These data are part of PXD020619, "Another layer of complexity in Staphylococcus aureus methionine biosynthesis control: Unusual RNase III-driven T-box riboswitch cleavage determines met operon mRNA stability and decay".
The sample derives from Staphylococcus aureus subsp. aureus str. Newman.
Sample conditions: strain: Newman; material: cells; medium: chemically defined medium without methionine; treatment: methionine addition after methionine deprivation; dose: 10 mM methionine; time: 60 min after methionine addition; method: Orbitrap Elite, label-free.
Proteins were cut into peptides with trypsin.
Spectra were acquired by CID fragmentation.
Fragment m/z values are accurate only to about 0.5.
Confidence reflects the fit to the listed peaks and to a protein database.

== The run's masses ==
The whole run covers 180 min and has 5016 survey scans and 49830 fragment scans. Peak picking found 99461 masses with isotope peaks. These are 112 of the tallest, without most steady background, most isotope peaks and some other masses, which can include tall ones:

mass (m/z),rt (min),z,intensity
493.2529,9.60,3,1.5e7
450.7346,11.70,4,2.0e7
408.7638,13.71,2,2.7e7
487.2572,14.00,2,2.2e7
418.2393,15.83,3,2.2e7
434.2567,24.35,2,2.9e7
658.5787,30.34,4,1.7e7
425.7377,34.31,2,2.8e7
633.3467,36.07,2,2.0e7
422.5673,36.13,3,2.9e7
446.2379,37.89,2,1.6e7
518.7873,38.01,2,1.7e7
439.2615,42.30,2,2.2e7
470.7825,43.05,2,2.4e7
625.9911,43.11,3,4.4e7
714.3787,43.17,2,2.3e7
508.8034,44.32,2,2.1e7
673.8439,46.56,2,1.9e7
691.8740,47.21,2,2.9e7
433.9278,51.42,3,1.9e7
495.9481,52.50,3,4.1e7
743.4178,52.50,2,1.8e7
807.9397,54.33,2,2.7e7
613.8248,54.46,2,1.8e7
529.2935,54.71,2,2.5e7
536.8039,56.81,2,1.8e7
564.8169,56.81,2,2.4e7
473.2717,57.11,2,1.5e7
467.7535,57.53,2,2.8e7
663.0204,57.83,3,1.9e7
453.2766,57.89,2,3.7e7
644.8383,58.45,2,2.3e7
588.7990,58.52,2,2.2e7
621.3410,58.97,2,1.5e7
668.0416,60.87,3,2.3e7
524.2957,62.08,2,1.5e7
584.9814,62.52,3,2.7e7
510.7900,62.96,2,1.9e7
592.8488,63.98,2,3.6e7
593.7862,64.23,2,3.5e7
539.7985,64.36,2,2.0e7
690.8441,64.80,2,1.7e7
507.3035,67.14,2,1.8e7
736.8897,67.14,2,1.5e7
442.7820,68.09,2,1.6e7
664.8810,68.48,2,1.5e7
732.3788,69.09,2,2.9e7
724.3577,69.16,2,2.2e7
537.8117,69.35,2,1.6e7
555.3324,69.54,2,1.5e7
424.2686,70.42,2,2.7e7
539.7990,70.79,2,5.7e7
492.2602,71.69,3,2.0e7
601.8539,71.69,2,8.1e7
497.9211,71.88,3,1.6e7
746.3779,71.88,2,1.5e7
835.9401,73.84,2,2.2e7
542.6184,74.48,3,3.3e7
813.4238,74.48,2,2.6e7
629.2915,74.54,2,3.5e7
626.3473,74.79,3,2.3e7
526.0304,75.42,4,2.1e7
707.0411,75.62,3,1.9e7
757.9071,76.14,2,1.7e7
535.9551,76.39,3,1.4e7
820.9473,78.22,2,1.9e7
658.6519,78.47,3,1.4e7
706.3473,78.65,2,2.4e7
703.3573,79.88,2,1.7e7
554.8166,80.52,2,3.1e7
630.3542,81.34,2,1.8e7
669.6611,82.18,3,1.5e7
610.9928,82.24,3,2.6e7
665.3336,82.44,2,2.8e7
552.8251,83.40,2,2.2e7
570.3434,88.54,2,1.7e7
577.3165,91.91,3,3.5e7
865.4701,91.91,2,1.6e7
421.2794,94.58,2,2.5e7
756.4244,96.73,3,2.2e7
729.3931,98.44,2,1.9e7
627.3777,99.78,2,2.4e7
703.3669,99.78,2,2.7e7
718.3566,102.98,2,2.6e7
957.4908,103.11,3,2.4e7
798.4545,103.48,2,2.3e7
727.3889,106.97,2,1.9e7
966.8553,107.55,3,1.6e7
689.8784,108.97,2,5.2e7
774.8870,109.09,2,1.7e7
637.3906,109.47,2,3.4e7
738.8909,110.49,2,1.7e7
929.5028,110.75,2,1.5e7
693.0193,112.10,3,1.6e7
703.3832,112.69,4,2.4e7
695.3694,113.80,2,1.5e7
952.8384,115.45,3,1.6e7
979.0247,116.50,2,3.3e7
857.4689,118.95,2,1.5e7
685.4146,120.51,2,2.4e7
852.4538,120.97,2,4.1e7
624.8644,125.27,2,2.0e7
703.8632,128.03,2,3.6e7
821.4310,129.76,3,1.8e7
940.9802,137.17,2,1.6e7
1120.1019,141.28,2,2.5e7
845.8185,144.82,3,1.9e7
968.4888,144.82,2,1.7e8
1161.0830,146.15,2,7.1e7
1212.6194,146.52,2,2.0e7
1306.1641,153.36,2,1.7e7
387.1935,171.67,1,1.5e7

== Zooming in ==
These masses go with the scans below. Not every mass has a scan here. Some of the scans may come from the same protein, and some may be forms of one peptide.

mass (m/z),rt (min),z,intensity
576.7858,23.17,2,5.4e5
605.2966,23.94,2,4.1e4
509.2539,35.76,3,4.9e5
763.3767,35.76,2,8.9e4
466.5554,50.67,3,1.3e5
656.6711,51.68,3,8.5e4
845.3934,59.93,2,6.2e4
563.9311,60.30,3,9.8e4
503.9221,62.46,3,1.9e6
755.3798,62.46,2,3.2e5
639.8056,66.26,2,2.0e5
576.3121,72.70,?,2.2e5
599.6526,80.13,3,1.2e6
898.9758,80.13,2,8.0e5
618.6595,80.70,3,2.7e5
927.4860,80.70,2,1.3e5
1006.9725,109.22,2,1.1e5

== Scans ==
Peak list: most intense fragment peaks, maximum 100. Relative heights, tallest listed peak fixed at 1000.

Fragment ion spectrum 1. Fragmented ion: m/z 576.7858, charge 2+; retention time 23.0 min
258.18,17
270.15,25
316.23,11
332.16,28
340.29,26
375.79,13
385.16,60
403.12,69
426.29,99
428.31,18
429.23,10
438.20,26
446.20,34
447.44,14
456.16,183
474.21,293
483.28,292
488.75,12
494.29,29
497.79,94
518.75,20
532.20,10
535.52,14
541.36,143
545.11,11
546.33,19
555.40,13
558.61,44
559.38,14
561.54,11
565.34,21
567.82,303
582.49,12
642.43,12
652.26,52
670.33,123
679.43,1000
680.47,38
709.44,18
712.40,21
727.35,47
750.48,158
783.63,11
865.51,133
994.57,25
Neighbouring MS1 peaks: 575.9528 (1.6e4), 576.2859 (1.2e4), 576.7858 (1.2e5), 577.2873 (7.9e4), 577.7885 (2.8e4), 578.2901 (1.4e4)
First choice: ASEDAPVGPGPR (confidence 99%)
Interpreted peaks: [(270.15, "b3-H2O"), (340.29, "y7++"), (385.16, "b4-H2O"), (403.12, "b4"), (426.29, "y4"), (446.20, "a5"), (456.16, "b5-H2O"), (474.21, "b5"), (483.28, "y5"), (497.79, "y10++"), (541.36, "y11++"), (565.34, "y6-NH3"), (567.82, "precursor-H2O++"), (652.26, "b7-H2O"), (670.33, "b7"), (679.43, "y7"), (680.47, "y7 isotope"), (727.35, "b8"), (750.48, "y8"), (865.51, "y9"), (994.57, "y10")]

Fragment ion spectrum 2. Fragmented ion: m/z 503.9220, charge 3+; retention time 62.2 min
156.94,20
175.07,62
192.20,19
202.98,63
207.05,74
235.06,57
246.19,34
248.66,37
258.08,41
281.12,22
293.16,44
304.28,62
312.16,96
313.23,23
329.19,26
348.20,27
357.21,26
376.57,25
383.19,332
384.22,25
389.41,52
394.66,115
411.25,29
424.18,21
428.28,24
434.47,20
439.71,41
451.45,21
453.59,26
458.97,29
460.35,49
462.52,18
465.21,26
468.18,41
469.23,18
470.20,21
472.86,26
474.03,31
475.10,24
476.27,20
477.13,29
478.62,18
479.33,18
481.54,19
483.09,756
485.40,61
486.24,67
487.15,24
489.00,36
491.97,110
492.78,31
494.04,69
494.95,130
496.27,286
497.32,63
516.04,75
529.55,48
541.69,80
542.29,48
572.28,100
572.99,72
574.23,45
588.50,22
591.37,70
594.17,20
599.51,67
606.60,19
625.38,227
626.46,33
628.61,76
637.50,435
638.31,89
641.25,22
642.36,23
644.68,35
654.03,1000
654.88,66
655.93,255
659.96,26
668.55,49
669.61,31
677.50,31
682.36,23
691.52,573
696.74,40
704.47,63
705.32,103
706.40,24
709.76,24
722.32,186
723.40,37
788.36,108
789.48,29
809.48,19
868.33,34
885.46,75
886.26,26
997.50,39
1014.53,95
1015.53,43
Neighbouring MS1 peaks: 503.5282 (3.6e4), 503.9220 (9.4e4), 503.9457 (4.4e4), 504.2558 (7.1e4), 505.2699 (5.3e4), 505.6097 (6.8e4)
First choice: KALDYMYEIAHR (confidence 99%)
Interpreted peaks: [(175.07, "y1"), (312.16, "y2"), (383.19, "y3"), (384.22, "y3 isotope"), (394.66, "y6++"), (411.25, "b4-NH3"), (428.28, "b4"), (496.27, "y4"), (497.32, "y4 isotope"), (541.69, "y8++"), (625.38, "y5"), (626.46, "y5 isotope"), (655.93, "y10++"), (691.52, "y11++"), (705.32, "b6-NH3"), (706.40, "b6-NH3 isotope"), (722.32, "b6"), (723.40, "b6 isotope"), (788.36, "y6"), (789.48, "y6 isotope"), (885.46, "b7"), (886.26, "b7 isotope"), (1014.53, "b8"), (1015.53, "b8 isotope")]

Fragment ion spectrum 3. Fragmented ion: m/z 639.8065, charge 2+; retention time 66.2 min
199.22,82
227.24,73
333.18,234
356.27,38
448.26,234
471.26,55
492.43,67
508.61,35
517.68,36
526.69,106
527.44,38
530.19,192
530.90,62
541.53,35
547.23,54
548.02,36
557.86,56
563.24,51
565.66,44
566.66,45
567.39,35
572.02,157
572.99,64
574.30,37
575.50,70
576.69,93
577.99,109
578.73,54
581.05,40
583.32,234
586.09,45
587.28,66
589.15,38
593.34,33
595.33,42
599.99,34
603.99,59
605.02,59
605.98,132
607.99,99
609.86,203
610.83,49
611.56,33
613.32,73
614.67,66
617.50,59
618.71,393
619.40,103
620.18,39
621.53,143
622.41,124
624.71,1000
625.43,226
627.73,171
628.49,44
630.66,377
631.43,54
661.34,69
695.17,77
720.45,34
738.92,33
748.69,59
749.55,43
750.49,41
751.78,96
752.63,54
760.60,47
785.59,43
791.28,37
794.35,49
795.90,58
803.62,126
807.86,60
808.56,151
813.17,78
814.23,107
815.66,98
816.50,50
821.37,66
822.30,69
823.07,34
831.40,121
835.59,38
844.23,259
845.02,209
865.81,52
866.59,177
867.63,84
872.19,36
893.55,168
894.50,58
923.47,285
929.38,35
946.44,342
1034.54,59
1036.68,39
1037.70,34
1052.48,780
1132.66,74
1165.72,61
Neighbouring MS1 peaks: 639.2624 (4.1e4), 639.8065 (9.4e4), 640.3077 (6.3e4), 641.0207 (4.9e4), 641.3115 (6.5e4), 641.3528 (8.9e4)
First choice: ILEDM(ox)NVDWK (confidence 99%)
Interpreted peaks: [(199.22, "a2"), (227.24, "b2"), (333.18, "y2"), (356.27, "b3"), (448.26, "y3"), (471.26, "b4"), (526.69, "y8++"), (547.23, "y4"), (583.32, "y9++"), (630.66, "precursor-H2O++"), (661.34, "y5"), (831.40, "b7"), (923.47, "y7"), (929.38, "b8-NH3"), (946.44, "b8"), (1034.54, "y8-H2O"), (1052.48, "y8"), (1132.66, "b9")]

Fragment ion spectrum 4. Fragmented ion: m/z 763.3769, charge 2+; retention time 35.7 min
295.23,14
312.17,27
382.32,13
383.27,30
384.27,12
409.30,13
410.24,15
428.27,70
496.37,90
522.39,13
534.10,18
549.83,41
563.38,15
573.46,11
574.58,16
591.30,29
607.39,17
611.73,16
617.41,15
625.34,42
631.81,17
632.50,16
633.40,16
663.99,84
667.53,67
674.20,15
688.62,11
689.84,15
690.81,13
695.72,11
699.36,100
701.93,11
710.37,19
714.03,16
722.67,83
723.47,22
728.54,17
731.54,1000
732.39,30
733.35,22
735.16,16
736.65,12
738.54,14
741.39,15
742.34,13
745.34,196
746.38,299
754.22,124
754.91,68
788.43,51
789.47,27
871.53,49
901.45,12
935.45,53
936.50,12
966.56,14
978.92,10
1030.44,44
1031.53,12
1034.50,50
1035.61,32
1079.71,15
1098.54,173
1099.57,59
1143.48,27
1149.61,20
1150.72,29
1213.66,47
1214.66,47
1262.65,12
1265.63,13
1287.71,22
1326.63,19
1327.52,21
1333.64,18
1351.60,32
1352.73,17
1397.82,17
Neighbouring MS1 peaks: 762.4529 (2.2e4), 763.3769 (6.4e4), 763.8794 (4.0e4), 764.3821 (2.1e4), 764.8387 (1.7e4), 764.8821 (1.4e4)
Against scan 2, the neutral mass is about 16.00 Da heavier. The peaks in common include scan 2's b4, y2, y3, y4, y5 and y6. Moved by the same mass, divided by the ion's charge: that scan's b8 to 1030.44, y8++ to 549.83, y10++ to 663.99, y11++ to 699.36.
First choice: KALDYM(ox)YEIAHR (confidence 99%)
Interpreted peaks: [(312.17, "y2"), (383.27, "y3"), (428.27, "b4"), (496.37, "y4"), (549.83, "y8++"), (591.30, "b5"), (625.34, "y5"), (663.99, "y10++"), (699.36, "y11++"), (754.22, "precursor-H2O++"), (788.43, "y6"), (789.47, "y6 isotope"), (935.45, "y7"), (936.50, "y7 isotope"), (1030.44, "b8"), (1031.53, "b8 isotope"), (1098.54, "y8"), (1099.57, "y8 isotope"), (1143.48, "b9"), (1213.66, "y9"), (1351.60, "b11"), (1352.73, "b11 isotope")]

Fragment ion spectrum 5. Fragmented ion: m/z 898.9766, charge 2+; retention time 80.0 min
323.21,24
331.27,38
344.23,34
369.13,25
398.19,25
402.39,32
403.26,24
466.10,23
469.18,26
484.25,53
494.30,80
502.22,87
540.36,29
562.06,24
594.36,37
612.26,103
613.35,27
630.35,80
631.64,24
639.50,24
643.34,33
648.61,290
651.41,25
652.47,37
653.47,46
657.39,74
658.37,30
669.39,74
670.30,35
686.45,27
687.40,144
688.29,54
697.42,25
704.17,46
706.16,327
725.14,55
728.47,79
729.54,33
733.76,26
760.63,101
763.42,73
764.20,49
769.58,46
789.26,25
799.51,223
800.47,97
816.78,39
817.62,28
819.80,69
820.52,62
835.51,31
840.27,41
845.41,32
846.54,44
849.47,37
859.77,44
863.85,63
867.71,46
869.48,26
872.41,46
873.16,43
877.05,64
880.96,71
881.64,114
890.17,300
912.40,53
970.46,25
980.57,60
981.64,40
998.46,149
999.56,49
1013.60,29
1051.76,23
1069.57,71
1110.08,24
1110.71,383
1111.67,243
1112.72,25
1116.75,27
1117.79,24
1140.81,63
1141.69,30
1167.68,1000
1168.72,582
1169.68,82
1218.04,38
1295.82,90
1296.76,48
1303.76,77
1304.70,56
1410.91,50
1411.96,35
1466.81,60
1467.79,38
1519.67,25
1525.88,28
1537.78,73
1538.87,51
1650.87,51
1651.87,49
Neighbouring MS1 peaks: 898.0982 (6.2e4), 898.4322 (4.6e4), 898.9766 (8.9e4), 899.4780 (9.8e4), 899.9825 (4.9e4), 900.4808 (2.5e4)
First choice: GTLDDKGPTIAAYYAIK (confidence 99%)
Interpreted peaks: [(331.27, "y3"), (369.13, "b4-H2O"), (484.25, "b5-H2O"), (494.30, "y4"), (502.22, "b5"), (612.26, "b6-H2O"), (630.35, "b6"), (648.61, "y12++"), (657.39, "y5"), (658.37, "y5 isotope"), (669.39, "b7-H2O"), (687.40, "b7"), (688.29, "b7 isotope"), (706.16, "y13++"), (728.47, "y6"), (729.54, "y6 isotope"), (760.63, "b15-H2O++"), (763.42, "y14++"), (799.51, "y7"), (800.47, "y7 isotope"), (890.17, "precursor-H2O++"), (980.57, "b10-H2O"), (998.46, "b10"), (999.56, "b10 isotope"), (1013.60, "y9"), (1069.57, "b11"), (1110.71, "y10"), (1111.67, "y10 isotope"), (1167.68, "y11"), (1168.72, "y11 isotope"), (1295.82, "y12"), (1296.76, "y12 isotope"), (1303.76, "b13"), (1304.70, "b13 isotope"), (1466.81, "b14"), (1467.79, "b14 isotope"), (1525.88, "y14"), (1537.78, "b15"), (1538.87, "b15 isotope"), (1650.87, "b16"), (1651.87, "b16 isotope")]

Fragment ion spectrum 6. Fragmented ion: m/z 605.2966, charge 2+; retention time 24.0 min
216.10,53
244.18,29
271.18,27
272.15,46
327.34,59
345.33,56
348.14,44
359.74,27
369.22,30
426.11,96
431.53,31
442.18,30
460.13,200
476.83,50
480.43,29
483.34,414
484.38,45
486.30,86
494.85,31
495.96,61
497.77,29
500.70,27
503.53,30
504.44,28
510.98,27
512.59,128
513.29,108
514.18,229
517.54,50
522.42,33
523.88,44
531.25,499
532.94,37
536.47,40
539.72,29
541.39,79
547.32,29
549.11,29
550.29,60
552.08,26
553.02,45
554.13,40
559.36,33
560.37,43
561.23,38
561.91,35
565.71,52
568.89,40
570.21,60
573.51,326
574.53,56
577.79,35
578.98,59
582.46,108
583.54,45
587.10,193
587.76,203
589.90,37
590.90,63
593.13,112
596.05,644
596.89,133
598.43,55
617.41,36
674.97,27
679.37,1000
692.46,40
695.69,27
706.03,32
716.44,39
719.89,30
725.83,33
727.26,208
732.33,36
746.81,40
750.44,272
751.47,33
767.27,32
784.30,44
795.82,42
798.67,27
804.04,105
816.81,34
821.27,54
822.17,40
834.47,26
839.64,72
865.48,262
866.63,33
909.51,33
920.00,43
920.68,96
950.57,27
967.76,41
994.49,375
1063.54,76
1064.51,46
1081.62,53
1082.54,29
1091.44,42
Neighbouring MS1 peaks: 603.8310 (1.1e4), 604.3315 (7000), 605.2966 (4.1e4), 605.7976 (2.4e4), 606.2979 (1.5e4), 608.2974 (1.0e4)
Relative to scan 1, the neutral mass is about 57.02 Da heavier. Recurring here: that scan's y4, y5, y7, y8, y9 and y10. Moved by the same mass: scan 1's b4 to 460.13, b5 to 531.25, b7 to 727.26, b8 to 784.30.
First choice: (cam)-ASEDAPVGPGPR (confidence 70%) / something unlisted (confidence 30%)
Interpreted peaks: [(216.10, "b2"), (272.15, "y2"), (426.11, "y4"), (442.18, "b4-H2O"), (460.13, "b4"), (483.34, "y5"), (484.38, "y5 isotope"), (513.29, "b5-H2O"), (514.18, "b5-NH3"), (531.25, "b5"), (582.46, "y6"), (583.54, "y6 isotope"), (596.05, "precursor-H2O++"), (679.37, "y7"), (727.26, "b7"), (750.44, "y8"), (751.47, "y8 isotope"), (784.30, "b8"), (865.48, "y9"), (866.63, "y9 isotope"), (994.49, "y10"), (1063.54, "y11-H2O"), (1081.62, "y11"), (1082.54, "y11 isotope")]

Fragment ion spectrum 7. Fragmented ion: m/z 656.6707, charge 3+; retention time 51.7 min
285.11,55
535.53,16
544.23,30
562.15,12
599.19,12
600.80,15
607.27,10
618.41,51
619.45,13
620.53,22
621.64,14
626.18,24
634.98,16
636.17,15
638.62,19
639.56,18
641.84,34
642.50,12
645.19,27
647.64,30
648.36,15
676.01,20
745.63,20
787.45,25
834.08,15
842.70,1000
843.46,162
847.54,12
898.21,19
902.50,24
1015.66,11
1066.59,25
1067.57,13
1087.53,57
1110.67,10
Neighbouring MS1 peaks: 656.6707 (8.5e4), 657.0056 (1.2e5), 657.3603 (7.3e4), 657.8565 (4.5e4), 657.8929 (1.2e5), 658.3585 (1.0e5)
First choice: (cam)-VQPPHYVDKNDPFVQK (confidence 35%) / something unlisted (confidence 65%)
Interpreted peaks: [(285.11, "b2"), (676.01, "b11++"), (842.70, "y14++"), (902.50, "b15-H2O++")]

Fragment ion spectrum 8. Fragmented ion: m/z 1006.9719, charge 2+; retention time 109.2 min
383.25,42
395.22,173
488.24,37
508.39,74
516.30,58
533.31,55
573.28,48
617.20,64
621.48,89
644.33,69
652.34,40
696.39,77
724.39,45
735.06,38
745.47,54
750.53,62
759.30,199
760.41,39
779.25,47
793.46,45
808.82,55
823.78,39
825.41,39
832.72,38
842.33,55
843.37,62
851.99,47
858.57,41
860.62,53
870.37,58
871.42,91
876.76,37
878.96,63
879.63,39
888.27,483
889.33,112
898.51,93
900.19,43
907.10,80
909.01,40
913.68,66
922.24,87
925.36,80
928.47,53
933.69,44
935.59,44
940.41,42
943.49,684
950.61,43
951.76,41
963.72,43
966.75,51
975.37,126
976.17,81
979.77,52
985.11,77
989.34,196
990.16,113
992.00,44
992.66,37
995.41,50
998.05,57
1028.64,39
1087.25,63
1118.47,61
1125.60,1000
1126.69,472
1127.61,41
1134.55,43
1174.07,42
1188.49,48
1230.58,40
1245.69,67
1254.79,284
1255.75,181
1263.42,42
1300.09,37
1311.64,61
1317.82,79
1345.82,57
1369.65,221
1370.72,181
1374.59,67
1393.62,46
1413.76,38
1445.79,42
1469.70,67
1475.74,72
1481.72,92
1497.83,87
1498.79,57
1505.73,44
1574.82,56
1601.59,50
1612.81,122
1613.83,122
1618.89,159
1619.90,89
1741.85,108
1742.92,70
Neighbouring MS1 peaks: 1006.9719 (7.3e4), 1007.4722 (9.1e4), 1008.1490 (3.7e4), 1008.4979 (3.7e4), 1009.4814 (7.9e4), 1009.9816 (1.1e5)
First choice: (cam)-LTEDQDEPDYELITFK (confidence 60%) / LTE(cam)DQDEPDYELITFK (confidence 5%) / something unlisted (confidence 35%)
Interpreted peaks for the leading candidate: [(383.25, "b3-H2O"), (395.22, "y3"), (488.24, "a4"), (508.39, "y4"), (516.30, "b4"), (621.48, "y5"), (644.33, "b5"), (750.53, "y6"), (759.30, "b6"), (760.41, "b6 isotope"), (870.37, "b7-H2O"), (871.42, "b7-NH3"), (888.27, "b7"), (889.33, "b7 isotope"), (913.68, "y7"), (922.24, "y15++"), (1028.64, "y8"), (1125.60, "y9"), (1126.69, "y9 isotope"), (1245.69, "b10-H2O"), (1254.79, "y10"), (1255.75, "y10 isotope"), (1263.42, "b10"), (1369.65, "y11"), (1370.72, "y11 isotope"), (1374.59, "b11-H2O"), (1497.83, "y12"), (1498.79, "y12 isotope"), (1505.73, "b12"), (1612.81, "y13"), (1613.83, "y13 isotope"), (1618.89, "b13"), (1619.90, "b13 isotope"), (1741.85, "y14"), (1742.92, "y14 isotope")]

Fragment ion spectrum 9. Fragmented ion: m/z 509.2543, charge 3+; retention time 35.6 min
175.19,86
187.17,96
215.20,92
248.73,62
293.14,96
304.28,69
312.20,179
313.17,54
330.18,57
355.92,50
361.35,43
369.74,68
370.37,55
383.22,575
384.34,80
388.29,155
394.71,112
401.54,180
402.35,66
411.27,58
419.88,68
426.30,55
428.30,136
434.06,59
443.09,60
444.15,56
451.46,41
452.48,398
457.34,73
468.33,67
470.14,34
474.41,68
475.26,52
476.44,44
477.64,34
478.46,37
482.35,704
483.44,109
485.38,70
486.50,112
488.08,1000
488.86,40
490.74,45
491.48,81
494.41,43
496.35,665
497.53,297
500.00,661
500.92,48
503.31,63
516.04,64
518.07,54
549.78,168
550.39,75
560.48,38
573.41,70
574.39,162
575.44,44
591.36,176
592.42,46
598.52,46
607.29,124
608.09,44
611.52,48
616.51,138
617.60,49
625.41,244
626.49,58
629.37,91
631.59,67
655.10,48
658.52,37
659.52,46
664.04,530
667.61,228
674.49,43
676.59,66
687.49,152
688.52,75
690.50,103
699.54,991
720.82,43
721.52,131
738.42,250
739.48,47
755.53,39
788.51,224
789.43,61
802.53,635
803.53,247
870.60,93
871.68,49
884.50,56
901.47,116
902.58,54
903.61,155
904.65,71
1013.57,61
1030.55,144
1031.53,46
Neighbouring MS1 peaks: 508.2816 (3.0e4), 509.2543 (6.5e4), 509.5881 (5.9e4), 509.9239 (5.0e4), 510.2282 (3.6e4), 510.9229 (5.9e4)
Same neutral mass as scan 4, in a different charge state and at about the same time. Recurring here: scan 4's y2, y3, y4, y5, y6, y8++, y10++ and y11++.
First choice: KALDYM(ox)YEIAHR (confidence 99%)
Interpreted peaks: [(175.19, "y1"), (312.20, "y2"), (369.74, "b6++"), (383.22, "y3"), (384.34, "y3 isotope"), (394.71, "y6++"), (411.27, "b4-NH3"), (428.30, "b4"), (468.33, "y7++"), (496.35, "y4"), (497.53, "y4 isotope"), (549.78, "y8++"), (574.39, "b5-NH3"), (575.44, "b5-NH3 isotope"), (591.36, "b5"), (592.42, "b5 isotope"), (607.29, "y9++ or y5-H2O"), (625.41, "y5"), (626.49, "y5 isotope"), (664.04, "y10++"), (667.61, "b11-H2O++"), (690.50, "y11-H2O++"), (699.54, "y11++"), (738.42, "b6"), (739.48, "b6 isotope"), (788.51, "y6"), (789.43, "y6 isotope"), (901.47, "b7"), (902.58, "b7 isotope"), (1030.55, "b8"), (1031.53, "b8 isotope")]

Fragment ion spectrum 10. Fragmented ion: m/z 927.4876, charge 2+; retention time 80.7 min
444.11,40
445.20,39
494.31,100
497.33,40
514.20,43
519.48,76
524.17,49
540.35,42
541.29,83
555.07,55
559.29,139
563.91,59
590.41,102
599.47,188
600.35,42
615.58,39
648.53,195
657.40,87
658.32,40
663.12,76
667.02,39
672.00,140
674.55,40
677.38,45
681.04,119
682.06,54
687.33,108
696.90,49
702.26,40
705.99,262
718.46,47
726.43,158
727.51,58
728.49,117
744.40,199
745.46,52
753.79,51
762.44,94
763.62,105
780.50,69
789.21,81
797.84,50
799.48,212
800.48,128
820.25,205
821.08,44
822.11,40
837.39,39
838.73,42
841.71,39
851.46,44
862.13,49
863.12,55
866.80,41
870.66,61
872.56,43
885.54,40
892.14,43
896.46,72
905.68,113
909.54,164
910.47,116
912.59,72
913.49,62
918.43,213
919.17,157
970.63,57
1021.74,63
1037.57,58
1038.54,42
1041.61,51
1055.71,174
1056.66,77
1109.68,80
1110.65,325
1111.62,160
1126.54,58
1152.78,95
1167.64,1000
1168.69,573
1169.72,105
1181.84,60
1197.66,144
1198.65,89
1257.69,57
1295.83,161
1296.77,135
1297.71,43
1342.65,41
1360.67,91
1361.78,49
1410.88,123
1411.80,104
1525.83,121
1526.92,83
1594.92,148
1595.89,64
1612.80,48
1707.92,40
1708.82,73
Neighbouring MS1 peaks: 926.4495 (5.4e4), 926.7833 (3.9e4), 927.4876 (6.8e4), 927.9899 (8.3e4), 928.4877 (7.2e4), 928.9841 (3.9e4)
Compared with scan 5, this peptide measures about 57.02 Da heavier. The peaks in common include that scan's y7, y10, y11, y12, y12++, y13++, y14 and y14++. Shifted by that mass: scan 5's b5 to 559.29, b6 to 687.33, b7 to 744.40, b10 to 1055.71, b11 to 1126.54.
First choice: (cam)-GTLDDKGPTIAAYYAIK (confidence 70%) / something unlisted (confidence 30%)
Interpreted peaks: [(444.11, "b4"), (494.31, "y4"), (541.29, "b5-H2O"), (559.29, "b5"), (599.47, "b12++"), (648.53, "y12++"), (657.40, "y5"), (658.32, "y5 isotope"), (681.04, "b13++"), (687.33, "b6"), (705.99, "y13++"), (726.43, "b7-H2O"), (728.49, "y6"), (744.40, "b7"), (745.46, "b7 isotope"), (762.44, "b14++"), (763.62, "y14++"), (799.48, "y7"), (800.48, "y7 isotope"), (820.25, "y15++"), (870.66, "y16++"), (912.59, "y8"), (918.43, "precursor-H2O++"), (1037.57, "b10-H2O"), (1055.71, "b10"), (1056.66, "b10 isotope"), (1109.68, "b11-NH3"), (1110.65, "y10"), (1111.62, "y10 isotope"), (1126.54, "b11"), (1167.64, "y11"), (1168.69, "y11 isotope"), (1197.66, "b12"), (1198.65, "b12 isotope"), (1295.83, "y12"), (1296.77, "y12 isotope"), (1342.65, "b13-H2O"), (1360.67, "b13"), (1361.78, "b13 isotope"), (1410.88, "y13"), (1411.80, "y13 isotope"), (1525.83, "y14"), (1526.92, "y14 isotope"), (1594.92, "b15"), (1595.89, "b15 isotope"), (1707.92, "b16")]

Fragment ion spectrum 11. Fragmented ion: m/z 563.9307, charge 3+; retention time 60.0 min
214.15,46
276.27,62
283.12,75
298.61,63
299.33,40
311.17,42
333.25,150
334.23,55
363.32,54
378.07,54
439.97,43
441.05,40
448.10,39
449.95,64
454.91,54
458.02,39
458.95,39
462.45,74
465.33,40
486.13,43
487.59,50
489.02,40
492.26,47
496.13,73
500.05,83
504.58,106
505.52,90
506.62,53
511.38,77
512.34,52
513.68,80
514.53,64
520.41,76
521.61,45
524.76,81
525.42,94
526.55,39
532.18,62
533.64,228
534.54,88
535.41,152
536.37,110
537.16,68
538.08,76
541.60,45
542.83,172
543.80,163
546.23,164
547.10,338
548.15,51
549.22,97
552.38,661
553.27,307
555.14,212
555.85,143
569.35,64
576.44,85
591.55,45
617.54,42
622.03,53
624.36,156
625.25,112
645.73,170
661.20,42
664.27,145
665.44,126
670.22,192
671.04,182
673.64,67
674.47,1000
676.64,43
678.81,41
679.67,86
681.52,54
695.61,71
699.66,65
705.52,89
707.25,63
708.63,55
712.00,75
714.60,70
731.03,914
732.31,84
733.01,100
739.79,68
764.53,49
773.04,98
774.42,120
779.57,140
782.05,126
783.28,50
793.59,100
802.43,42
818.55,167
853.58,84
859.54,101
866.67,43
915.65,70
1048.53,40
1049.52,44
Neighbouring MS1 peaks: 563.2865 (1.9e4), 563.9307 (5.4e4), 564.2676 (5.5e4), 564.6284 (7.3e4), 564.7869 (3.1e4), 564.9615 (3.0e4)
First choice: IHM(ox)IIGTDEESDWK (confidence 99%)
Interpreted peaks: [(333.25, "y2"), (448.10, "y3"), (511.38, "b4"), (533.64, "y9++"), (535.41, "y4"), (624.36, "b5"), (664.27, "y5"), (679.67, "b12++"), (681.52, "b6"), (793.59, "y6")]

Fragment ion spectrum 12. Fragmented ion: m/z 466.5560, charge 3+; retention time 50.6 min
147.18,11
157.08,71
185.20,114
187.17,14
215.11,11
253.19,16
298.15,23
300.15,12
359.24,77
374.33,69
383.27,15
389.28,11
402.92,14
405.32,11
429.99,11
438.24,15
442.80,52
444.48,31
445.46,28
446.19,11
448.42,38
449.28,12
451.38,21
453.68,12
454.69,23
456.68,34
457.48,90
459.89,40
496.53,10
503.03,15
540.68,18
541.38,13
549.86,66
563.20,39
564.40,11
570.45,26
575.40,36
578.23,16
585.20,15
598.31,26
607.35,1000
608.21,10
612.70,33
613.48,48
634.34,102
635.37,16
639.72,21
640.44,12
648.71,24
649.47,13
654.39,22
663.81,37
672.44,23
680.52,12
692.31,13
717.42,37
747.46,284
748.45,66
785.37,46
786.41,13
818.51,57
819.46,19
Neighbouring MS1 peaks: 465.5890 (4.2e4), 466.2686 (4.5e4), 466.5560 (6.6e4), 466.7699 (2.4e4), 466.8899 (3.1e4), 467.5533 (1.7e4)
First choice: ALDYM(ox)YEIAHR (confidence 99%)
Interpreted peaks: [(185.20, "b2"), (549.86, "y8++"), (607.35, "y9++"), (663.81, "y10++")]

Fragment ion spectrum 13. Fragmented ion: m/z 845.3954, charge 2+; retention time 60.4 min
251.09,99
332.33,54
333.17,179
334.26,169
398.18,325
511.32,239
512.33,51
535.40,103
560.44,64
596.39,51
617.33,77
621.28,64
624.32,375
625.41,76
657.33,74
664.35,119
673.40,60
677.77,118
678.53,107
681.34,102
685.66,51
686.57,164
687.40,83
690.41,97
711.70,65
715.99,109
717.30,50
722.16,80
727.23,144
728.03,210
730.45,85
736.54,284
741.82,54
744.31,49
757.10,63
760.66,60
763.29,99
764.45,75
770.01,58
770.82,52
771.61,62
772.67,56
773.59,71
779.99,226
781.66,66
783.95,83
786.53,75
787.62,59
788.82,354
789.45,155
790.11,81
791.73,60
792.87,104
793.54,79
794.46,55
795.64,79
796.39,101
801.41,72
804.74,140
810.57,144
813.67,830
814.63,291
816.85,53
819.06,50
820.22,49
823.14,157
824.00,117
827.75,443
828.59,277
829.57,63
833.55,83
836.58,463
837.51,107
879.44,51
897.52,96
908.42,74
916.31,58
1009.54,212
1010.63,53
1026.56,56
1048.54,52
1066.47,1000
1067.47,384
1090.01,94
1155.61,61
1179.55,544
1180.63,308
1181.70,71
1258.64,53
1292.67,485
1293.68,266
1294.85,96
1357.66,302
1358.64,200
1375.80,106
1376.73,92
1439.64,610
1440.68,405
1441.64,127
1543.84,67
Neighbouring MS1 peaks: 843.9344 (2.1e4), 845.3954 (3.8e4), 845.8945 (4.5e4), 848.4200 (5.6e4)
The same neutral mass as scan 11, at another charge and at about the same time. Recurring here: scan 11's b4, b5, b6, y2, y4 and y5.
First choice: IHM(ox)IIGTDEESDWK (confidence 99%)
Interpreted peaks: [(251.09, "b2"), (333.17, "y2"), (398.18, "b3"), (511.32, "b4"), (512.33, "b4 isotope"), (535.40, "y4"), (596.39, "a5"), (624.32, "b5"), (625.41, "b5 isotope"), (664.35, "y5"), (681.34, "b6"), (779.99, "y13-H2O++"), (788.82, "y13++"), (836.58, "precursor-H2O++"), (879.44, "b8-H2O"), (897.52, "b8"), (908.42, "y7"), (1009.54, "y8"), (1010.63, "y8 isotope"), (1026.56, "b9"), (1048.54, "y9-H2O"), (1066.47, "y9"), (1067.47, "y9 isotope"), (1155.61, "b10"), (1179.55, "y10"), (1180.63, "y10 isotope"), (1292.67, "y11"), (1293.68, "y11 isotope"), (1357.66, "b12"), (1358.64, "b12 isotope"), (1439.64, "y12"), (1440.68, "y12 isotope"), (1543.84, "b13")]

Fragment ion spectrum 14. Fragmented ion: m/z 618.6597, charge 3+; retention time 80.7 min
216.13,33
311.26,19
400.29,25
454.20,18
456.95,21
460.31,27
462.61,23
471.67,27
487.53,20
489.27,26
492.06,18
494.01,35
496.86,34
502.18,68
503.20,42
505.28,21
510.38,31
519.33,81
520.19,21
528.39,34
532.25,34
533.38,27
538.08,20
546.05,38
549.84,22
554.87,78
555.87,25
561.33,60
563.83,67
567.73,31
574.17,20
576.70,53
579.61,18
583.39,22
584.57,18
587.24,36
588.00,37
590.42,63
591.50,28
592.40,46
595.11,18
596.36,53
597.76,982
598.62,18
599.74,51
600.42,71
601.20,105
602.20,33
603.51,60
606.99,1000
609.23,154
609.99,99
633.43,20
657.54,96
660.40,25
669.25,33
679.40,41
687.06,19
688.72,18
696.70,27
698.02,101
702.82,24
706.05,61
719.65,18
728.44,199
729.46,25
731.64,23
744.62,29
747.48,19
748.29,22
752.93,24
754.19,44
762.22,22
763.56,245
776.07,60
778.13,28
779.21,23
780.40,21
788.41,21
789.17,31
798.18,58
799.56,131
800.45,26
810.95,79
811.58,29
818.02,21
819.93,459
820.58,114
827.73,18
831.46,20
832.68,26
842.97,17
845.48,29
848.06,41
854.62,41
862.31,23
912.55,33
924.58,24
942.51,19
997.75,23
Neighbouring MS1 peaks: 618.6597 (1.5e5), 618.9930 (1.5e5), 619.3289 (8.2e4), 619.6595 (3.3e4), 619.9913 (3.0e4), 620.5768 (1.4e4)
Compared with scan 5, the neutral mass is about 57.02 Da heavier. The peaks in common include that scan's y5, y6, y7 and y14++.
First choice: (cam)-GTLDDKGPTIAAYYAIK (confidence 65%) / something unlisted (confidence 35%)
Interpreted peaks: [(216.13, "b2"), (519.33, "b10-H2O++"), (657.54, "y5"), (728.44, "y6"), (729.46, "y6 isotope"), (763.56, "y14++"), (799.56, "y7"), (800.45, "y7 isotope"), (819.93, "y15++"), (912.55, "y8"), (942.51, "b9")]

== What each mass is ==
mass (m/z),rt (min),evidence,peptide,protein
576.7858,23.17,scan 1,ASEDAPVGPGPR,SAV1751
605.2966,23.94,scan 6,(cam)-ASEDAPVGPGPR (uncertain),"SAV1751, if the peptide is right"
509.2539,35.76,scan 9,KALDYM(ox)YEIAHR,SAV1751
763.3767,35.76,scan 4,KALDYM(ox)YEIAHR,SAV1751
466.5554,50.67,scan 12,ALDYM(ox)YEIAHR,SAV1751
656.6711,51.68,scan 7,(cam)-VQPPHYVDKNDPFVQK (only a guess),"SAV1751, if the peptide is right"
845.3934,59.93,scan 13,IHM(ox)IIGTDEESDWK,SAV1751
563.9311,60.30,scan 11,IHM(ox)IIGTDEESDWK,SAV1751
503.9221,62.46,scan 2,KALDYMYEIAHR,SAV1751
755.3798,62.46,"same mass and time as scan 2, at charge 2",KALDYMYEIAHR,SAV1751
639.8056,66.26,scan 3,ILEDM(ox)NVDWK,SAV1751
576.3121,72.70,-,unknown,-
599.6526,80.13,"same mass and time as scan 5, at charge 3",GTLDDKGPTIAAYYAIK,SAV1751
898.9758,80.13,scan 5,GTLDDKGPTIAAYYAIK,SAV1751
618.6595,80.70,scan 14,(cam)-GTLDDKGPTIAAYYAIK (uncertain),"SAV1751, if the peptide is right"
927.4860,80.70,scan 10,(cam)-GTLDDKGPTIAAYYAIK (uncertain),"SAV1751, if the peptide is right"
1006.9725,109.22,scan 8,(cam)-LTEDQDEPDYELITFK (uncertain),"SAV1751, if the peptide is right"

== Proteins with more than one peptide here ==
- Scans 1, 2, 3, 4, 5, 9, 11, 12 and 13: 6 peptides of Putative dipeptidase SAV1751 (SAV1751, Q7A2R1). These scans cover residues 32-55, 112-138 and 141-154 of its 469 residues. Scans 6, 7, 8, 10 and 14 may belong here too.